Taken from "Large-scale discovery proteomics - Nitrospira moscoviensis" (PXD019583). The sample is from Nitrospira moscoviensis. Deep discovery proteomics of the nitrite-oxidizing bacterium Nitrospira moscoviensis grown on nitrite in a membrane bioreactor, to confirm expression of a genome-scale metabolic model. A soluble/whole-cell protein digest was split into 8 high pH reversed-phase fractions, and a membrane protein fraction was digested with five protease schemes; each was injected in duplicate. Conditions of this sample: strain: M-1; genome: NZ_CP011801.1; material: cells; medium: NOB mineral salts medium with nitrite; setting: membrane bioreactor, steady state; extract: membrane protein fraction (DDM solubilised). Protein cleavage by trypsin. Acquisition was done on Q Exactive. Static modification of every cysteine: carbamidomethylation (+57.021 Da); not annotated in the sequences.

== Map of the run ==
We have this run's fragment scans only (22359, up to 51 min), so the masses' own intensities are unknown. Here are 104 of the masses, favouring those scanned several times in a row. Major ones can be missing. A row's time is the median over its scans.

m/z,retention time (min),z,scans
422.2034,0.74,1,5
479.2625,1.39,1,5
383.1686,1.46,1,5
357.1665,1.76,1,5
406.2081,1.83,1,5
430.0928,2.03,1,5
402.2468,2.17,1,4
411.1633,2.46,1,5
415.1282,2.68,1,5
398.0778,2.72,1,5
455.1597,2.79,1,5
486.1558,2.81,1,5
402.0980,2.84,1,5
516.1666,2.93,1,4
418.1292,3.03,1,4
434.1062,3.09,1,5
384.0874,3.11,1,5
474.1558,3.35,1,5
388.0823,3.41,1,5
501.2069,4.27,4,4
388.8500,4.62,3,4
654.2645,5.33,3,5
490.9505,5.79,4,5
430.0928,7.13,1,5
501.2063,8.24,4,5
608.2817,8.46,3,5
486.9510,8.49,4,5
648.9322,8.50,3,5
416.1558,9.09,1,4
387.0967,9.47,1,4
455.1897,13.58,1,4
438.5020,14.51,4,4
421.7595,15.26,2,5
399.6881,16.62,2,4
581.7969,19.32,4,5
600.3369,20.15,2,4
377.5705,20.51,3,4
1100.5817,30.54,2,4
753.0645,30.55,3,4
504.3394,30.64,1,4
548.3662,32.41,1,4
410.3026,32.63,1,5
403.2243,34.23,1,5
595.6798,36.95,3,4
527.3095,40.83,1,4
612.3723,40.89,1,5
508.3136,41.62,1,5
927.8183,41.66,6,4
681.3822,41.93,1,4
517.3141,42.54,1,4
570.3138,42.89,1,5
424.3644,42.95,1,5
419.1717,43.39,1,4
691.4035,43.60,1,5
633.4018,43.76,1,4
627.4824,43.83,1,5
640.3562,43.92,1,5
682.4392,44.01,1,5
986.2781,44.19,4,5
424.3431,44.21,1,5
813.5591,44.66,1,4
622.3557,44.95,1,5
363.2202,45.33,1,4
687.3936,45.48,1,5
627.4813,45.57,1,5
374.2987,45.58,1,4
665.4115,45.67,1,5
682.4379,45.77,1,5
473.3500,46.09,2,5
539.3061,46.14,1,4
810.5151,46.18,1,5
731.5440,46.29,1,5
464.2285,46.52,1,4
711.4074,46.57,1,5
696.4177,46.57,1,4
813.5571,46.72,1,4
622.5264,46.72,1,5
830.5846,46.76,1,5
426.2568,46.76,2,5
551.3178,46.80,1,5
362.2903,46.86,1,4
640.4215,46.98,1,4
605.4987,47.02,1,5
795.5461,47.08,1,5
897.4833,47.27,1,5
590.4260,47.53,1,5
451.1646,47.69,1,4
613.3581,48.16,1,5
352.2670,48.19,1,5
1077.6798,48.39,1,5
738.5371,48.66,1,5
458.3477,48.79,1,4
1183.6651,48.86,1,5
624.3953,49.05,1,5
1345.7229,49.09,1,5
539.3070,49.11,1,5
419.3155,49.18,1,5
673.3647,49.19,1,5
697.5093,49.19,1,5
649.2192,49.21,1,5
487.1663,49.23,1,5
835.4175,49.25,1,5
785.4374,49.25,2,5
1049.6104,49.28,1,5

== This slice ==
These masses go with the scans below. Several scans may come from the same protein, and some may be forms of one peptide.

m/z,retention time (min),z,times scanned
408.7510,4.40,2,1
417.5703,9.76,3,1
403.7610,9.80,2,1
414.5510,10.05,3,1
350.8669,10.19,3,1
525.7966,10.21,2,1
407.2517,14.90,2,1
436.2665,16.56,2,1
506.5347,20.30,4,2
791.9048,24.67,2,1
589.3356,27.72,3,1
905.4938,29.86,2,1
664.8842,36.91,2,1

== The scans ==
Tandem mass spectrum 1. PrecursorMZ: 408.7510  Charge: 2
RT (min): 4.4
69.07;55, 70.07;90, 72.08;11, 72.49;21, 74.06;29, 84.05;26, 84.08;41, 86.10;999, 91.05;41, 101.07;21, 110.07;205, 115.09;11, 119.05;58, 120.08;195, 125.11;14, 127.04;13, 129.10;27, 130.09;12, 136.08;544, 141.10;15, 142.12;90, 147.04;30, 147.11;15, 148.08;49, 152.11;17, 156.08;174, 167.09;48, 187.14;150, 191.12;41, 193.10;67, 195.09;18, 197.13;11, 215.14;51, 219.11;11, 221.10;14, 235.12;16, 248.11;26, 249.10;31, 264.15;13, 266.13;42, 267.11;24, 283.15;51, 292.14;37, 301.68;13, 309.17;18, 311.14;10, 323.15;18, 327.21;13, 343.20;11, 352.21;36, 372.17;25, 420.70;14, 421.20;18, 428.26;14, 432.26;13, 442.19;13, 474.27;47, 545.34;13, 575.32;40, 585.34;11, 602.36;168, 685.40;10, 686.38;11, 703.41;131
Candidate sequences:
1. ITGLREK - 0.85
Ion assignments:
86.10 → imm(L/I)
602.36 → y5
187.14 → a2
703.41 → y6
215.14 → b2
84.08 → imm(K-NH3)
352.21 → y6^2+
74.06 → imm(T)
129.10 → y1-H2O
84.05 → imm(E-H2O)
147.11 → y1
428.26 → int(TGLR)
432.26 → y3
301.68 → y5^2+
327.21 → int(GLR)
545.34 → y4
130.09 → y1-NH3
686.38 → y6-NH3
585.34 → y5-NH3
197.13 → b2-H2O
343.20 → y6-H2O^2+
685.40 → y6-H2O

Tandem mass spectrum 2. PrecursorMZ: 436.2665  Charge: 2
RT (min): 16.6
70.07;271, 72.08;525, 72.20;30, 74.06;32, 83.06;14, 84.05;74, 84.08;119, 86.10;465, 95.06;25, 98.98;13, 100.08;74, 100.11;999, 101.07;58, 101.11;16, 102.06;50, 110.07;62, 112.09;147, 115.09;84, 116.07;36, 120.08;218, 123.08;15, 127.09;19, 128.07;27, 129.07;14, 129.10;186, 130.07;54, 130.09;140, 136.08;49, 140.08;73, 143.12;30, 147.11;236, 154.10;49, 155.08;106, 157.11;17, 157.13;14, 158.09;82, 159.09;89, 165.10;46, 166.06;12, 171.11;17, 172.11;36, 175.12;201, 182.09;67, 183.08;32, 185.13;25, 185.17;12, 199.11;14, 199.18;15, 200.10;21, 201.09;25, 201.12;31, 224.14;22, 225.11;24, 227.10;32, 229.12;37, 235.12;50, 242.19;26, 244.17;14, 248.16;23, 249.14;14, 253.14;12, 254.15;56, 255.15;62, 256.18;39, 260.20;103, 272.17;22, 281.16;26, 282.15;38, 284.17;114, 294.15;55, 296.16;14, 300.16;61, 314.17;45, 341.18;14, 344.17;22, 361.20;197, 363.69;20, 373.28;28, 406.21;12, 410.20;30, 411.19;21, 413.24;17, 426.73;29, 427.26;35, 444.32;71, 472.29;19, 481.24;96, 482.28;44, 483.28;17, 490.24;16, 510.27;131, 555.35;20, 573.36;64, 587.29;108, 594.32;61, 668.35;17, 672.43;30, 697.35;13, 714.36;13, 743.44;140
Candidate sequences:
1. QAVEALLK - 0.99
Ion assignments:
72.08 → imm(V)
86.10 → imm(L/I)
147.11 → y1
129.10 → y1-H2O
130.09 → y1-NH3
84.08 → imm(K-NH3)
260.20 → y2
481.24 → b5-H2O
84.05 → imm(E-H2O)
444.32 → y4
182.09 → b2-H2O
573.36 → y5
300.16 → int(AVE)
594.32 → b6-H2O
101.07 → a1
102.06 → imm(E)
314.17 → int(EAL)
282.15 → b3-NH3
172.11 → a2
427.26 → precursor-H2O^2+
183.08 → b2-NH3
410.20 → b4-H2O
672.43 → y6
373.28 → y3
281.16 → b3-H2O
242.19 → y2-H2O
411.19 → b4-NH3
200.10 → b2
555.35 → y5-H2O
413.24 → int(VEAL)
101.11 → imm(K)
296.16 → int(EAL-H2O)

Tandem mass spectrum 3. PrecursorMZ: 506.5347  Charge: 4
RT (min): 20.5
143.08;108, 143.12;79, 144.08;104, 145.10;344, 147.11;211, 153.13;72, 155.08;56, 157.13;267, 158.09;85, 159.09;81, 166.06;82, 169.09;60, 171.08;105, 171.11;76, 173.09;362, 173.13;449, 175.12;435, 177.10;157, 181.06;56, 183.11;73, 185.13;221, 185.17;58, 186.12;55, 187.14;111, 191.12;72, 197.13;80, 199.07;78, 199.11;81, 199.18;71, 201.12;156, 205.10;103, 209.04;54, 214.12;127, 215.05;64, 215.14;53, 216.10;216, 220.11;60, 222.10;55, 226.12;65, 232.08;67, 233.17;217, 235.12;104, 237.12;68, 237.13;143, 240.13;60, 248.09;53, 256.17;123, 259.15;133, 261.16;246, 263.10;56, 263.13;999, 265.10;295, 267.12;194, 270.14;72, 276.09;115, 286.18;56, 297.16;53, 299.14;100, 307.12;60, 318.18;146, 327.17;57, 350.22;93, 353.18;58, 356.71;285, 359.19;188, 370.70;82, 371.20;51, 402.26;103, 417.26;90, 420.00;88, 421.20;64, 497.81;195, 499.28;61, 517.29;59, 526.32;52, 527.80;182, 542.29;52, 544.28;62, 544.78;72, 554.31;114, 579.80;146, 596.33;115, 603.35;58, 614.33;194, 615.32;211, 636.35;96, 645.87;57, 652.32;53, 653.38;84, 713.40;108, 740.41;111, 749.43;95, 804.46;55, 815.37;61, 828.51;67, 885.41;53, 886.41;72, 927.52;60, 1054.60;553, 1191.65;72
Candidate sequences:
1. TNTVGFIVHPEANRVQIK - 0.90
Ion assignments:
1054.60 → y9
216.10 → b2
147.11 → y1
527.80 → y9^2+
596.33 → y10^2+
299.14 → b3-H2O
199.07 → b2-NH3
1191.65 → y10
828.51 → y7
603.35 → y16^3+
645.87 → y11^2+
804.46 → y14^2+

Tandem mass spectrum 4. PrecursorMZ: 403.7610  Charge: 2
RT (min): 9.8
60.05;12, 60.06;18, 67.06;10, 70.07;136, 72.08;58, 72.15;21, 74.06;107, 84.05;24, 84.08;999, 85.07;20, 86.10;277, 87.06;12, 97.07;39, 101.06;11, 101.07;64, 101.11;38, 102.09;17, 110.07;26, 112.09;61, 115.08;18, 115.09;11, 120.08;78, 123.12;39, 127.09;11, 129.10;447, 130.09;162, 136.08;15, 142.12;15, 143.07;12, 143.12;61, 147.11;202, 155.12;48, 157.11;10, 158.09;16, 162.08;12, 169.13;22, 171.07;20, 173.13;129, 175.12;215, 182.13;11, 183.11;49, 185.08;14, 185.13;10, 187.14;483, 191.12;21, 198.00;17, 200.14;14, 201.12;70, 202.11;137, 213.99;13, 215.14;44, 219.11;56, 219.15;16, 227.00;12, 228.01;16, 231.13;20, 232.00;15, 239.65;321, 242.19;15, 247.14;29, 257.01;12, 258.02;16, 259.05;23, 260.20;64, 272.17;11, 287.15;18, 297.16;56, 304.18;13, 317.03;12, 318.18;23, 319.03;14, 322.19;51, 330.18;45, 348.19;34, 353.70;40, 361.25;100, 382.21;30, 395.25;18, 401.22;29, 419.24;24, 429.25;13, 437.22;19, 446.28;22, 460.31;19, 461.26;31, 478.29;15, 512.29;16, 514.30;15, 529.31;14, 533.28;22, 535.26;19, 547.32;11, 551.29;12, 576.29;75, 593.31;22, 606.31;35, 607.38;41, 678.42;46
Candidate sequences:
1. KAFVTLK - 0.99
Ion assignments:
84.08 → imm(K-NH3)
129.10 → y1-H2O
86.10 → imm(L/I)
147.11 → y1
130.09 → y1-NH3
74.06 → imm(T)
361.25 → y3
120.08 → imm(F)
260.20 → y2
72.08 → imm(V)
183.11 → b2-NH3
678.42 → y6
330.18 → b3-NH3
607.38 → y5
101.11 → a1
348.19 → int(FVT)
318.18 → int(AFV)
446.28 → b4
460.31 → y4
395.25 → precursor-NH3^2+
242.19 → y2-H2O
200.14 → b2
529.31 → b5-H2O
429.25 → b4-NH3
547.32 → b5
182.13 → b2-H2O

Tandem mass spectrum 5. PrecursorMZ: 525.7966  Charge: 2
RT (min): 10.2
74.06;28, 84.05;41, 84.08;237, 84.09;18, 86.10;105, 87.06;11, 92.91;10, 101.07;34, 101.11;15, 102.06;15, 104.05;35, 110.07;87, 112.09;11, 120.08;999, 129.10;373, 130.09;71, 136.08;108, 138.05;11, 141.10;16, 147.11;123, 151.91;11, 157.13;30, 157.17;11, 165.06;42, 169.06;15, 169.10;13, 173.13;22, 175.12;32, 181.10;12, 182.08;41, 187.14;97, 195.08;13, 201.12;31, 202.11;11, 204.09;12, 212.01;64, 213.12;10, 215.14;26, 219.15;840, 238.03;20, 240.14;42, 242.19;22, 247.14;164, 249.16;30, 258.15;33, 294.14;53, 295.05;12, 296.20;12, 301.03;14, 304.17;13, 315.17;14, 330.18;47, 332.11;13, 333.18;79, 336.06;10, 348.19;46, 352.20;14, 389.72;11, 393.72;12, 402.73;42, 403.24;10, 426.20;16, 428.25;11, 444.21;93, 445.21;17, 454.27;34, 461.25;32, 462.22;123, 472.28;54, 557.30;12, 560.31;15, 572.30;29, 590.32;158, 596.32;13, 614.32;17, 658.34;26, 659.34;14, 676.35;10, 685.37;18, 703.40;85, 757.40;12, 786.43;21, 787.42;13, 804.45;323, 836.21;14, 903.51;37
Candidate sequences:
1. FVTLKEGEK - 0.99
Ion assignments:
120.08 → imm(F)
219.15 → a2
129.10 → y1-H2O
804.45 → y7
84.08 → imm(K-NH3)
247.14 → b2
590.32 → y5
147.11 → y1
462.22 → y4
86.10 → imm(L/I)
187.14 → int(TL-CO)
444.21 → y4-H2O
703.40 → y6
333.18 → y3
130.09 → y1-NH3
472.28 → int(TLKE)
330.18 → b3-H2O
348.19 → b3
402.73 → y7^2+
84.05 → imm(E-H2O)
903.51 → y8
258.15 → y2-H2O
201.12 → int(VT)
572.30 → y5-H2O
74.06 → imm(T)
215.14 → int(TL)
173.13 → int(VT-CO)
242.19 → int(LK)
786.43 → y7-H2O
102.06 → imm(E)
101.11 → imm(K)
315.17 → y3-H2O
352.20 → y6^2+
787.42 → y7-NH3
393.72 → y7-H2O^2+
428.25 → int(LKEG)

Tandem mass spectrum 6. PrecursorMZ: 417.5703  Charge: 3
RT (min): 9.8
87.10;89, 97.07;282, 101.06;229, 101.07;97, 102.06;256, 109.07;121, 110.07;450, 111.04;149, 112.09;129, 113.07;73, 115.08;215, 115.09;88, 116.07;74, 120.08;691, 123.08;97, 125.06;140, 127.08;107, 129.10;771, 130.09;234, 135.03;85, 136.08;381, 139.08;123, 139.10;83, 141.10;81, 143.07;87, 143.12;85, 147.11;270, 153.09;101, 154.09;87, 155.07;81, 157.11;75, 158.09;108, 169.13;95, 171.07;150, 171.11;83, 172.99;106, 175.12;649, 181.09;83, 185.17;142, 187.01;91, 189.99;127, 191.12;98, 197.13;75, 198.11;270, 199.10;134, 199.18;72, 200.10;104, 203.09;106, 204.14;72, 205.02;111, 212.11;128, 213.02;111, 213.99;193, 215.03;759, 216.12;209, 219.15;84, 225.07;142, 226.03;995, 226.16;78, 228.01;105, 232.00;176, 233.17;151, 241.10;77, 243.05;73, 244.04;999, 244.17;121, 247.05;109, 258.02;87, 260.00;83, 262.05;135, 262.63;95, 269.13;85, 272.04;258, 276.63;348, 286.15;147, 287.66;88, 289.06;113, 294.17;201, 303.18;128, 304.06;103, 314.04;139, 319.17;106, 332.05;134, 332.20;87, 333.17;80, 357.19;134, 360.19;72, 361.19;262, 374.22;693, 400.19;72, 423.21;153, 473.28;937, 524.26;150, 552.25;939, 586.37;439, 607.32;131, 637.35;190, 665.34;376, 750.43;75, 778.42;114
Candidate sequences:
1. RHEEILVAQR - 0.99
Ion assignments:
552.25 → b4
473.28 → y4
374.22 → y3
175.12 → y1
110.07 → imm(H)
586.37 → y5
665.34 → b5
276.63 → b4^2+
102.06 → imm(E)
294.17 → b2
637.35 → a5
423.21 → b3
524.26 → a4
286.15 → y2-NH3
357.19 → y3-NH3
112.09 → imm(R-NH3)
212.11 → b3^2+
303.18 → y2
139.08 → b2-NH3^2+
778.42 → b6
158.09 → y1-NH3
101.07 → imm(Q)
333.17 → b5^2+
750.43 → a6
157.11 → y1-H2O

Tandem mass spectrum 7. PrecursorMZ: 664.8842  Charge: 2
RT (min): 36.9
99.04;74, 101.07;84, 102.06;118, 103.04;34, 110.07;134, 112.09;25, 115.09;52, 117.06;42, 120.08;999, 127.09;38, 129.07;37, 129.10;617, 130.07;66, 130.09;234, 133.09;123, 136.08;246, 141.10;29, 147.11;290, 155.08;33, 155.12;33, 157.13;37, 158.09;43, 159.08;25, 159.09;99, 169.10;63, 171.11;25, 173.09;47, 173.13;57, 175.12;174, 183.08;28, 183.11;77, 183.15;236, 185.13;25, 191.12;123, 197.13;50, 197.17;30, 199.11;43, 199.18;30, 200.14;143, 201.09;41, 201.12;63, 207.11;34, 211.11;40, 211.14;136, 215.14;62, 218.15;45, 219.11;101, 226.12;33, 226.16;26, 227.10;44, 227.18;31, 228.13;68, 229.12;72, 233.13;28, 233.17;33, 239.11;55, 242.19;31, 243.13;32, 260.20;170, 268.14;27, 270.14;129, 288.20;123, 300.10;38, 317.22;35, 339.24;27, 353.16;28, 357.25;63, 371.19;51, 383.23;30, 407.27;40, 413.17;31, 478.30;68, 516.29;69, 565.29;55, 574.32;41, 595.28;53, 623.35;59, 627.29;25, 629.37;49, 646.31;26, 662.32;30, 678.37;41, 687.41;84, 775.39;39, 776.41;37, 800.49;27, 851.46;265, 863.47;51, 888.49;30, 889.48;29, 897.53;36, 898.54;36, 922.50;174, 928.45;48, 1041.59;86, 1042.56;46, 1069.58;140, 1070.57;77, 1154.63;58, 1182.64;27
Candidate sequences:
1. (pyro)-QRELILDAFLK - 0.99
Ion assignments:
120.08 → imm(F)
129.10 → y1-H2O
147.11 → y1
851.46 → b7
130.09 → y1-NH3
922.50 → b8
260.20 → y2
1069.58 → b9
102.06 → imm(E)
101.07 → imm(Q)
478.30 → y4
407.27 → y3
242.19 → y2-H2O
268.14 → b2
112.09 → imm(R-NH3)

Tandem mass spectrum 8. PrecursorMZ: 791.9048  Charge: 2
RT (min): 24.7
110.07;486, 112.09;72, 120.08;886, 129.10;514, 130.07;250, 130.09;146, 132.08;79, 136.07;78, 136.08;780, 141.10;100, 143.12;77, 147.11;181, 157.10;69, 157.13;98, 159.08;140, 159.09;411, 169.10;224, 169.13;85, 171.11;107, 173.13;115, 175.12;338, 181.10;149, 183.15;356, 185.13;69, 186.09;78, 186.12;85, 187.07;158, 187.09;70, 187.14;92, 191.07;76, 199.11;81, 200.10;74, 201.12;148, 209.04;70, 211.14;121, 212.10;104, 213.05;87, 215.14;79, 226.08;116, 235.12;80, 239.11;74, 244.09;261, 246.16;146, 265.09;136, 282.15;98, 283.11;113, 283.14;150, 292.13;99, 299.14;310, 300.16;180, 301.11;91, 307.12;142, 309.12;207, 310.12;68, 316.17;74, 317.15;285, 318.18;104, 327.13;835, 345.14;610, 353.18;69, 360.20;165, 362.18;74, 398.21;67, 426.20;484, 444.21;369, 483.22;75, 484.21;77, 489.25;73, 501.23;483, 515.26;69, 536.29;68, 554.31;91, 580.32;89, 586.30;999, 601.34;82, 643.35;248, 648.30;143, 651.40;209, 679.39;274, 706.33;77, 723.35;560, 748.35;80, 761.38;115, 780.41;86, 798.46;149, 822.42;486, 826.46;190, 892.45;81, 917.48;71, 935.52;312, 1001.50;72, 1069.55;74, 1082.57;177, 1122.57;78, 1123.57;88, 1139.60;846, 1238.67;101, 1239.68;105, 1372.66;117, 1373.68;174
Candidate sequences:
1. (fo)-TNTVGFIVHPEANR - 0.90
Ion assignments:
586.30 → y5
120.08 → imm(F)
1139.60 → y10
327.13 → b3-H2O
345.14 → b3
723.35 → y6
129.10 → int(VG-CO)
110.07 → imm(H)
822.42 → y7
426.20 → b4-H2O
501.23 → b5
444.21 → b4
175.12 → y1
935.52 → y8
317.15 → a3
244.09 → b2
1082.57 → y9
360.20 → y3
201.12 → int(TV)
648.30 → b6
226.08 → b2-H2O
173.13 → int(TV-CO)
761.38 → b7
1239.68 → y11 isotope
318.18 → int(GFI)
1238.67 → y11
1123.57 → y10-NH3 isotope
235.12 → int(HP)
1122.57 → y10-NH3
186.09 → int(AN)
484.21 → b5-NH3
706.33 → y6-NH3
483.22 → b5-H2O
489.25 → y4
112.09 → imm(R-NH3)
917.48 → y8-H2O
157.10 → int(VG)

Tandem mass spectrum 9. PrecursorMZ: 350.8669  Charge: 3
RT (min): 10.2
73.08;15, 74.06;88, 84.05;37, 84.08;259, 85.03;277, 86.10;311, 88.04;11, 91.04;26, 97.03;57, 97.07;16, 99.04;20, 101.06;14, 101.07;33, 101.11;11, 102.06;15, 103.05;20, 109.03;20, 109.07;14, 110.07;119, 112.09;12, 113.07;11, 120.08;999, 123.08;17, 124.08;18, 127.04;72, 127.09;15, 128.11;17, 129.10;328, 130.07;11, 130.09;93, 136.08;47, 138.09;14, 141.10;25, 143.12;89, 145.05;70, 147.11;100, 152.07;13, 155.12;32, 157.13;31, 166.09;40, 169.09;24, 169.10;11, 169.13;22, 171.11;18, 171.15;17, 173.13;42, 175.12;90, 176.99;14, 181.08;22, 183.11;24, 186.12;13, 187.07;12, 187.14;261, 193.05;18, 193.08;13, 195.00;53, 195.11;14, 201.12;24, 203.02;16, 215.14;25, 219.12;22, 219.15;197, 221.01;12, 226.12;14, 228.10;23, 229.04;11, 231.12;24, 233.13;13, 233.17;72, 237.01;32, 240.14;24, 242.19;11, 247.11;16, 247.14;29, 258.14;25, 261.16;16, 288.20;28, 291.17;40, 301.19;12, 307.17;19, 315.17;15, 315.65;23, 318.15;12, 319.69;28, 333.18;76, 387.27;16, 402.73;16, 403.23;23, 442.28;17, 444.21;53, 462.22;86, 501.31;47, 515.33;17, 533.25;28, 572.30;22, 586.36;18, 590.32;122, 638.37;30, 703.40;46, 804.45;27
Same neutral mass as scan 5, in a different charge state and at about the same time. The peaks in common include scan 5's b2, y1, y3, y4, y5, y6, y7 and y7^2+.
Candidate sequences:
1. FVTLKEGEK - 0.99
Ion assignments:
120.08 → imm(F)
129.10 → y1-H2O
86.10 → imm(L/I)
187.14 → int(TL-CO)
84.08 → imm(K-NH3)
219.15 → a2
590.32 → y5
147.11 → y1
130.09 → y1-NH3
74.06 → y1^2+
462.22 → y4
333.18 → y3
444.21 → y4-H2O
703.40 → y6
173.13 → int(VT-CO)
84.05 → imm(E-H2O)
247.14 → b2
804.45 → y7
215.14 → int(TL)
258.14 → y2-H2O
183.11 → int(VT-H2O)
201.12 → int(VT)
572.30 → y5-H2O
402.73 → y7^2+
315.17 → y3-H2O
102.06 → imm(E)
187.07 → int(EG)
242.19 → int(LK)
101.11 → imm(K)
130.07 → y2-NH3^2+

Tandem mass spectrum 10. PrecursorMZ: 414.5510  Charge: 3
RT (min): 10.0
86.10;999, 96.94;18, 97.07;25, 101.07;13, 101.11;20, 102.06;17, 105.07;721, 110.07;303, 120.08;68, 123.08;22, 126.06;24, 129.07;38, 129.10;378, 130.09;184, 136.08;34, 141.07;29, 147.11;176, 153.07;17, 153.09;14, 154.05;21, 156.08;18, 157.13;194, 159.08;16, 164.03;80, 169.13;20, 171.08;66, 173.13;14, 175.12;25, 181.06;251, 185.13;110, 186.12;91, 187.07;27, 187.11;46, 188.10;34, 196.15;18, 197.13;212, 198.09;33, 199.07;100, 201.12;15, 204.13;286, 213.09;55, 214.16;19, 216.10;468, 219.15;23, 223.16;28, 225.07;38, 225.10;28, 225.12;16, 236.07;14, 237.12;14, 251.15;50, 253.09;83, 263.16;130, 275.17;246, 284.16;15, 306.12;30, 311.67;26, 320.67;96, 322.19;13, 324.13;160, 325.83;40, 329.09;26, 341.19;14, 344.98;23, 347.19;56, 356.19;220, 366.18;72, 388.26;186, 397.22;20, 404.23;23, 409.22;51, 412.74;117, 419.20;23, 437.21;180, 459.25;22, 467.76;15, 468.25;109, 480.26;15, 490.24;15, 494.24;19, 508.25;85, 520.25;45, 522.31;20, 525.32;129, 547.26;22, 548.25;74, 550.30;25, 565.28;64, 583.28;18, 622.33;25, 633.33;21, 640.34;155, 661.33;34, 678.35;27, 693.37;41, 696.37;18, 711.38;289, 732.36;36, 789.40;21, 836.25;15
Candidate sequences: no confident match

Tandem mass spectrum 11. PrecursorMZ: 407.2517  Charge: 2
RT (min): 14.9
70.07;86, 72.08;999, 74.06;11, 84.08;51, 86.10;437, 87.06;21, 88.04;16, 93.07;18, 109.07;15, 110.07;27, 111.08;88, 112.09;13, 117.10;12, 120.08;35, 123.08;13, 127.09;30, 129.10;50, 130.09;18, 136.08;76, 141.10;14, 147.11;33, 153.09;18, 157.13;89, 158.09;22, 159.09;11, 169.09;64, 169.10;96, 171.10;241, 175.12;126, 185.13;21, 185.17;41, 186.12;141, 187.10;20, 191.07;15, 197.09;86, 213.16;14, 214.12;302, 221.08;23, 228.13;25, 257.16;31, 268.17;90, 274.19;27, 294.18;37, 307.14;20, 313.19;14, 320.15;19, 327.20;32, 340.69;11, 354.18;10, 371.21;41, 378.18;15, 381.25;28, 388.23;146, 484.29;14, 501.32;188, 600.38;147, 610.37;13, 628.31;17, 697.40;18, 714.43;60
Candidate sequences:
1. VNVLNVR - 0.99
Ion assignments:
72.08 → imm(V)
86.10 → imm(L/I)
214.12 → b2
501.32 → y4
600.38 → y5
388.23 → y3
186.12 → a2
175.12 → y1
197.09 → b2-NH3
714.43 → y6
371.21 → y3-NH3
185.17 → int(VL-CO)
327.20 → int(NVL)
257.16 → y2-NH3
274.19 → y2
228.13 → int(LN)
158.09 → y1-NH3
87.06 → imm(N)
697.40 → y6-NH3
313.19 → b3
213.16 → int(VL)
484.29 → y4-NH3
112.09 → imm(R-NH3)

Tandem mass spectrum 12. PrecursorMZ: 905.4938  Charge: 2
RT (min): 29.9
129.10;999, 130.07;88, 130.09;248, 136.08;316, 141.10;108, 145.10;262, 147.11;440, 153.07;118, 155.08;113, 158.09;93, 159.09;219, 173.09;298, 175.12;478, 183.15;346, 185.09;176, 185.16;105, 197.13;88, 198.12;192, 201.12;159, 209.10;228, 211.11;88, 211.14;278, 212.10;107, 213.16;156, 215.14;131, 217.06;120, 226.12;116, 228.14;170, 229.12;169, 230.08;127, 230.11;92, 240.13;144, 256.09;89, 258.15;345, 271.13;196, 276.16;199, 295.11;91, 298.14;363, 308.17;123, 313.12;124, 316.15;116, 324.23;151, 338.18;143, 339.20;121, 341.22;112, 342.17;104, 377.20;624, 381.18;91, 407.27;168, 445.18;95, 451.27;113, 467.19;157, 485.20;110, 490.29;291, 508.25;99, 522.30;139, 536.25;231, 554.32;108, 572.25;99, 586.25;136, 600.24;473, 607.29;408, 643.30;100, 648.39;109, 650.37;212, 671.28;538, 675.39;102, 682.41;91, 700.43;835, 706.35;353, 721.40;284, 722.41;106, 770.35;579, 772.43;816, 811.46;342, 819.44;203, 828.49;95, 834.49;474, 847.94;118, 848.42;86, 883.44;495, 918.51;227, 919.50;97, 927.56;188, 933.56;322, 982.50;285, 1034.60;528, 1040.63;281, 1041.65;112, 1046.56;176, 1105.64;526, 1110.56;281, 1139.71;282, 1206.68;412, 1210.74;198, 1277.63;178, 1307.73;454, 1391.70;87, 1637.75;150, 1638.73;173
Candidate sequences:
1. (fo)-SLSM(ox)HAVLVQPLLTEK - 0.85
Ion assignments:
129.10 → y1-H2O
700.43 → y6
377.20 → y3
770.35 → b7
671.28 → b6
883.44 → b8
600.24 → b5
147.11 → y1
607.29 → b6-CH4SO
298.14 → b3-H2O
706.35 → b7-CH4SO
258.15 → y2-H2O
811.46 → y7-NH3
490.29 → y4
982.50 → b9
1139.71 → y10
1040.63 → y9
1110.56 → b10
130.09 → y1-NH3
536.25 → b5-CH4SO
918.51 → b9-CH4SO
819.44 → b8-CH4SO
276.16 → y2
1210.74 → y11
927.56 → y8
1046.56 → b10-CH4SO
229.12 → b2
201.12 → a2
324.23 → int(PLL)
308.17 → int(HAV)
339.20 → int(QPL)
316.15 → b3
341.22 → int(LVQ)
554.32 → int(PLLTE)
572.25 → a5
828.49 → y7
445.18 → b4-H2O
682.41 → y6-H2O
211.11 → b2-H2O

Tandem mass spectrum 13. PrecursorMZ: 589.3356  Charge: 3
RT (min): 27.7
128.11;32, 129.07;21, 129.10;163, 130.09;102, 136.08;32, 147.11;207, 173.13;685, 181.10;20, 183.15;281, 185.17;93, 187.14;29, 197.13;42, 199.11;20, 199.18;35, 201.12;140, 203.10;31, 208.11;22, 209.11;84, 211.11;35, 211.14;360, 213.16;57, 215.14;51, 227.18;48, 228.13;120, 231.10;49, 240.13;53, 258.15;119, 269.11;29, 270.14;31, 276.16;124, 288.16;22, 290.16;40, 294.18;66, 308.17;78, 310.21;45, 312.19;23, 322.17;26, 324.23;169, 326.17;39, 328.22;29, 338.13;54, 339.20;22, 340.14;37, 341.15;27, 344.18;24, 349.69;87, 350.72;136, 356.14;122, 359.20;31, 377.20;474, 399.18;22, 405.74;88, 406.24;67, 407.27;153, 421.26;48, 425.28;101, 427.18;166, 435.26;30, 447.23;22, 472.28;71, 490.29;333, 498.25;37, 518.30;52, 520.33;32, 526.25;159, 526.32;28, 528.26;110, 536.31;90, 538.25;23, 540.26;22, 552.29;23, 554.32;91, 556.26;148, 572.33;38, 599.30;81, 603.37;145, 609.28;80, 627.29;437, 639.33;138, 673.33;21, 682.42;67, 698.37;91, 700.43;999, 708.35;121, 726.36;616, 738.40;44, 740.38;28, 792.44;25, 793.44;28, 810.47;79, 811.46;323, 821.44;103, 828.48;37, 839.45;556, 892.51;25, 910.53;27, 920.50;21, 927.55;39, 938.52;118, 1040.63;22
Compared with scan 12, the neutral mass is about 43.99 Da lighter. Shared peaks include that scan's y1, y2, y3, y4, y6, y7, y8 and y9. Shifted by that mass: scan 12's b5 to 556.26, b6 to 627.29, b7 to 726.36, b8 to 839.45, b9 to 938.52.
Candidate sequences:
1. SLSMHAVLVQPLLTEK - 0.99
Ion assignments:
700.43 → y6
173.13 → a2
726.36 → b7
839.45 → b8
377.20 → y3
627.29 → b6
211.14 → int(PL)
490.29 → y4
811.46 → y7-NH3
183.15 → int(PL-CO)
147.11 → y1
324.23 → int(PLL)
427.18 → int(SMHA)
129.10 → y1-H2O
556.26 → b5
603.37 → y5
201.12 → b2
350.72 → y6^2+
276.16 → y2
356.14 → int(SMH)
708.35 → b7-H2O
228.13 → int(VQ)
258.15 → y2-H2O
938.52 → b9
528.26 → a5
821.44 → b8-H2O
130.09 → y1-NH3
425.28 → int(PLLT)
185.17 → int(VL-CO)
698.37 → a7
554.32 → int(PLLTE)
405.74 → y7-H2O^2+
599.30 → a6
609.28 → b6-H2O
810.47 → y7-H2O
308.17 → int(HAV)
472.28 → y4-H2O
406.24 → y7-NH3^2+
682.42 → y6-H2O
213.16 → int(VL)
338.13 → int(SMH-H2O)
215.14 → int(LT)
231.10 → int(TE)
227.18 → int(LL)
421.26 → int(HAVL)
310.21 → int(LLT-H2O)
197.13 → int(LT-H2O)
927.55 → y8
326.17 → int(LTE-H2O)
340.14 → int(MHA)
828.48 → y7
199.18 → int(LL-CO)
359.20 → y3-H2O
270.14 → b3-H2O
203.10 → int(TE-CO)
187.14 → int(LT-CO)
269.11 → int(MH)
328.22 → int(LLT)
910.53 → y8-NH3
344.18 → int(LTE)
538.25 → b5-H2O
1040.63 → y9
288.16 → b3
339.20 → int(QPL)
920.50 → b9-H2O

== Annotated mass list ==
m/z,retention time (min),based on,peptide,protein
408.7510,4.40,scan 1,ITGLREK,rplW
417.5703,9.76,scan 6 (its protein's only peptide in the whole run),RHEEILVAQR,Uncharacterized protein (A0A0K2GFZ0) (rests on one peptide)
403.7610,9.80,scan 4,KAFVTLK,rplW
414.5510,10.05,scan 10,not assigned,-
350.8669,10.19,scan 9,FVTLKEGEK,rplW
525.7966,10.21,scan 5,FVTLKEGEK,rplW
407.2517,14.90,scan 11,VNVLNVR,rplW
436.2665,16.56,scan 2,QAVEALLK,rplW
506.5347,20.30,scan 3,TNTVGFIVHPEANRVQIK,rplW
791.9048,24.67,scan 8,(fo)-TNTVGFIVHPEANR,rplW
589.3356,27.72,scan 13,SLSMHAVLVQPLLTEK,rplW
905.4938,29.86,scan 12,(fo)-SLSM(ox)HAVLVQPLLTEK,rplW
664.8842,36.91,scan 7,(pyro)-QRELILDAFLK,fur

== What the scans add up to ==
- Scans 1, 2, 3, 4, 5, 8, 9, 11, 12 and 13: 8 peptides of Large ribosomal subunit protein uL23 (rplW, A0A0K2G9I7). These scans cover residues 2-50, 56-62 and 80-90 of its 97 residues.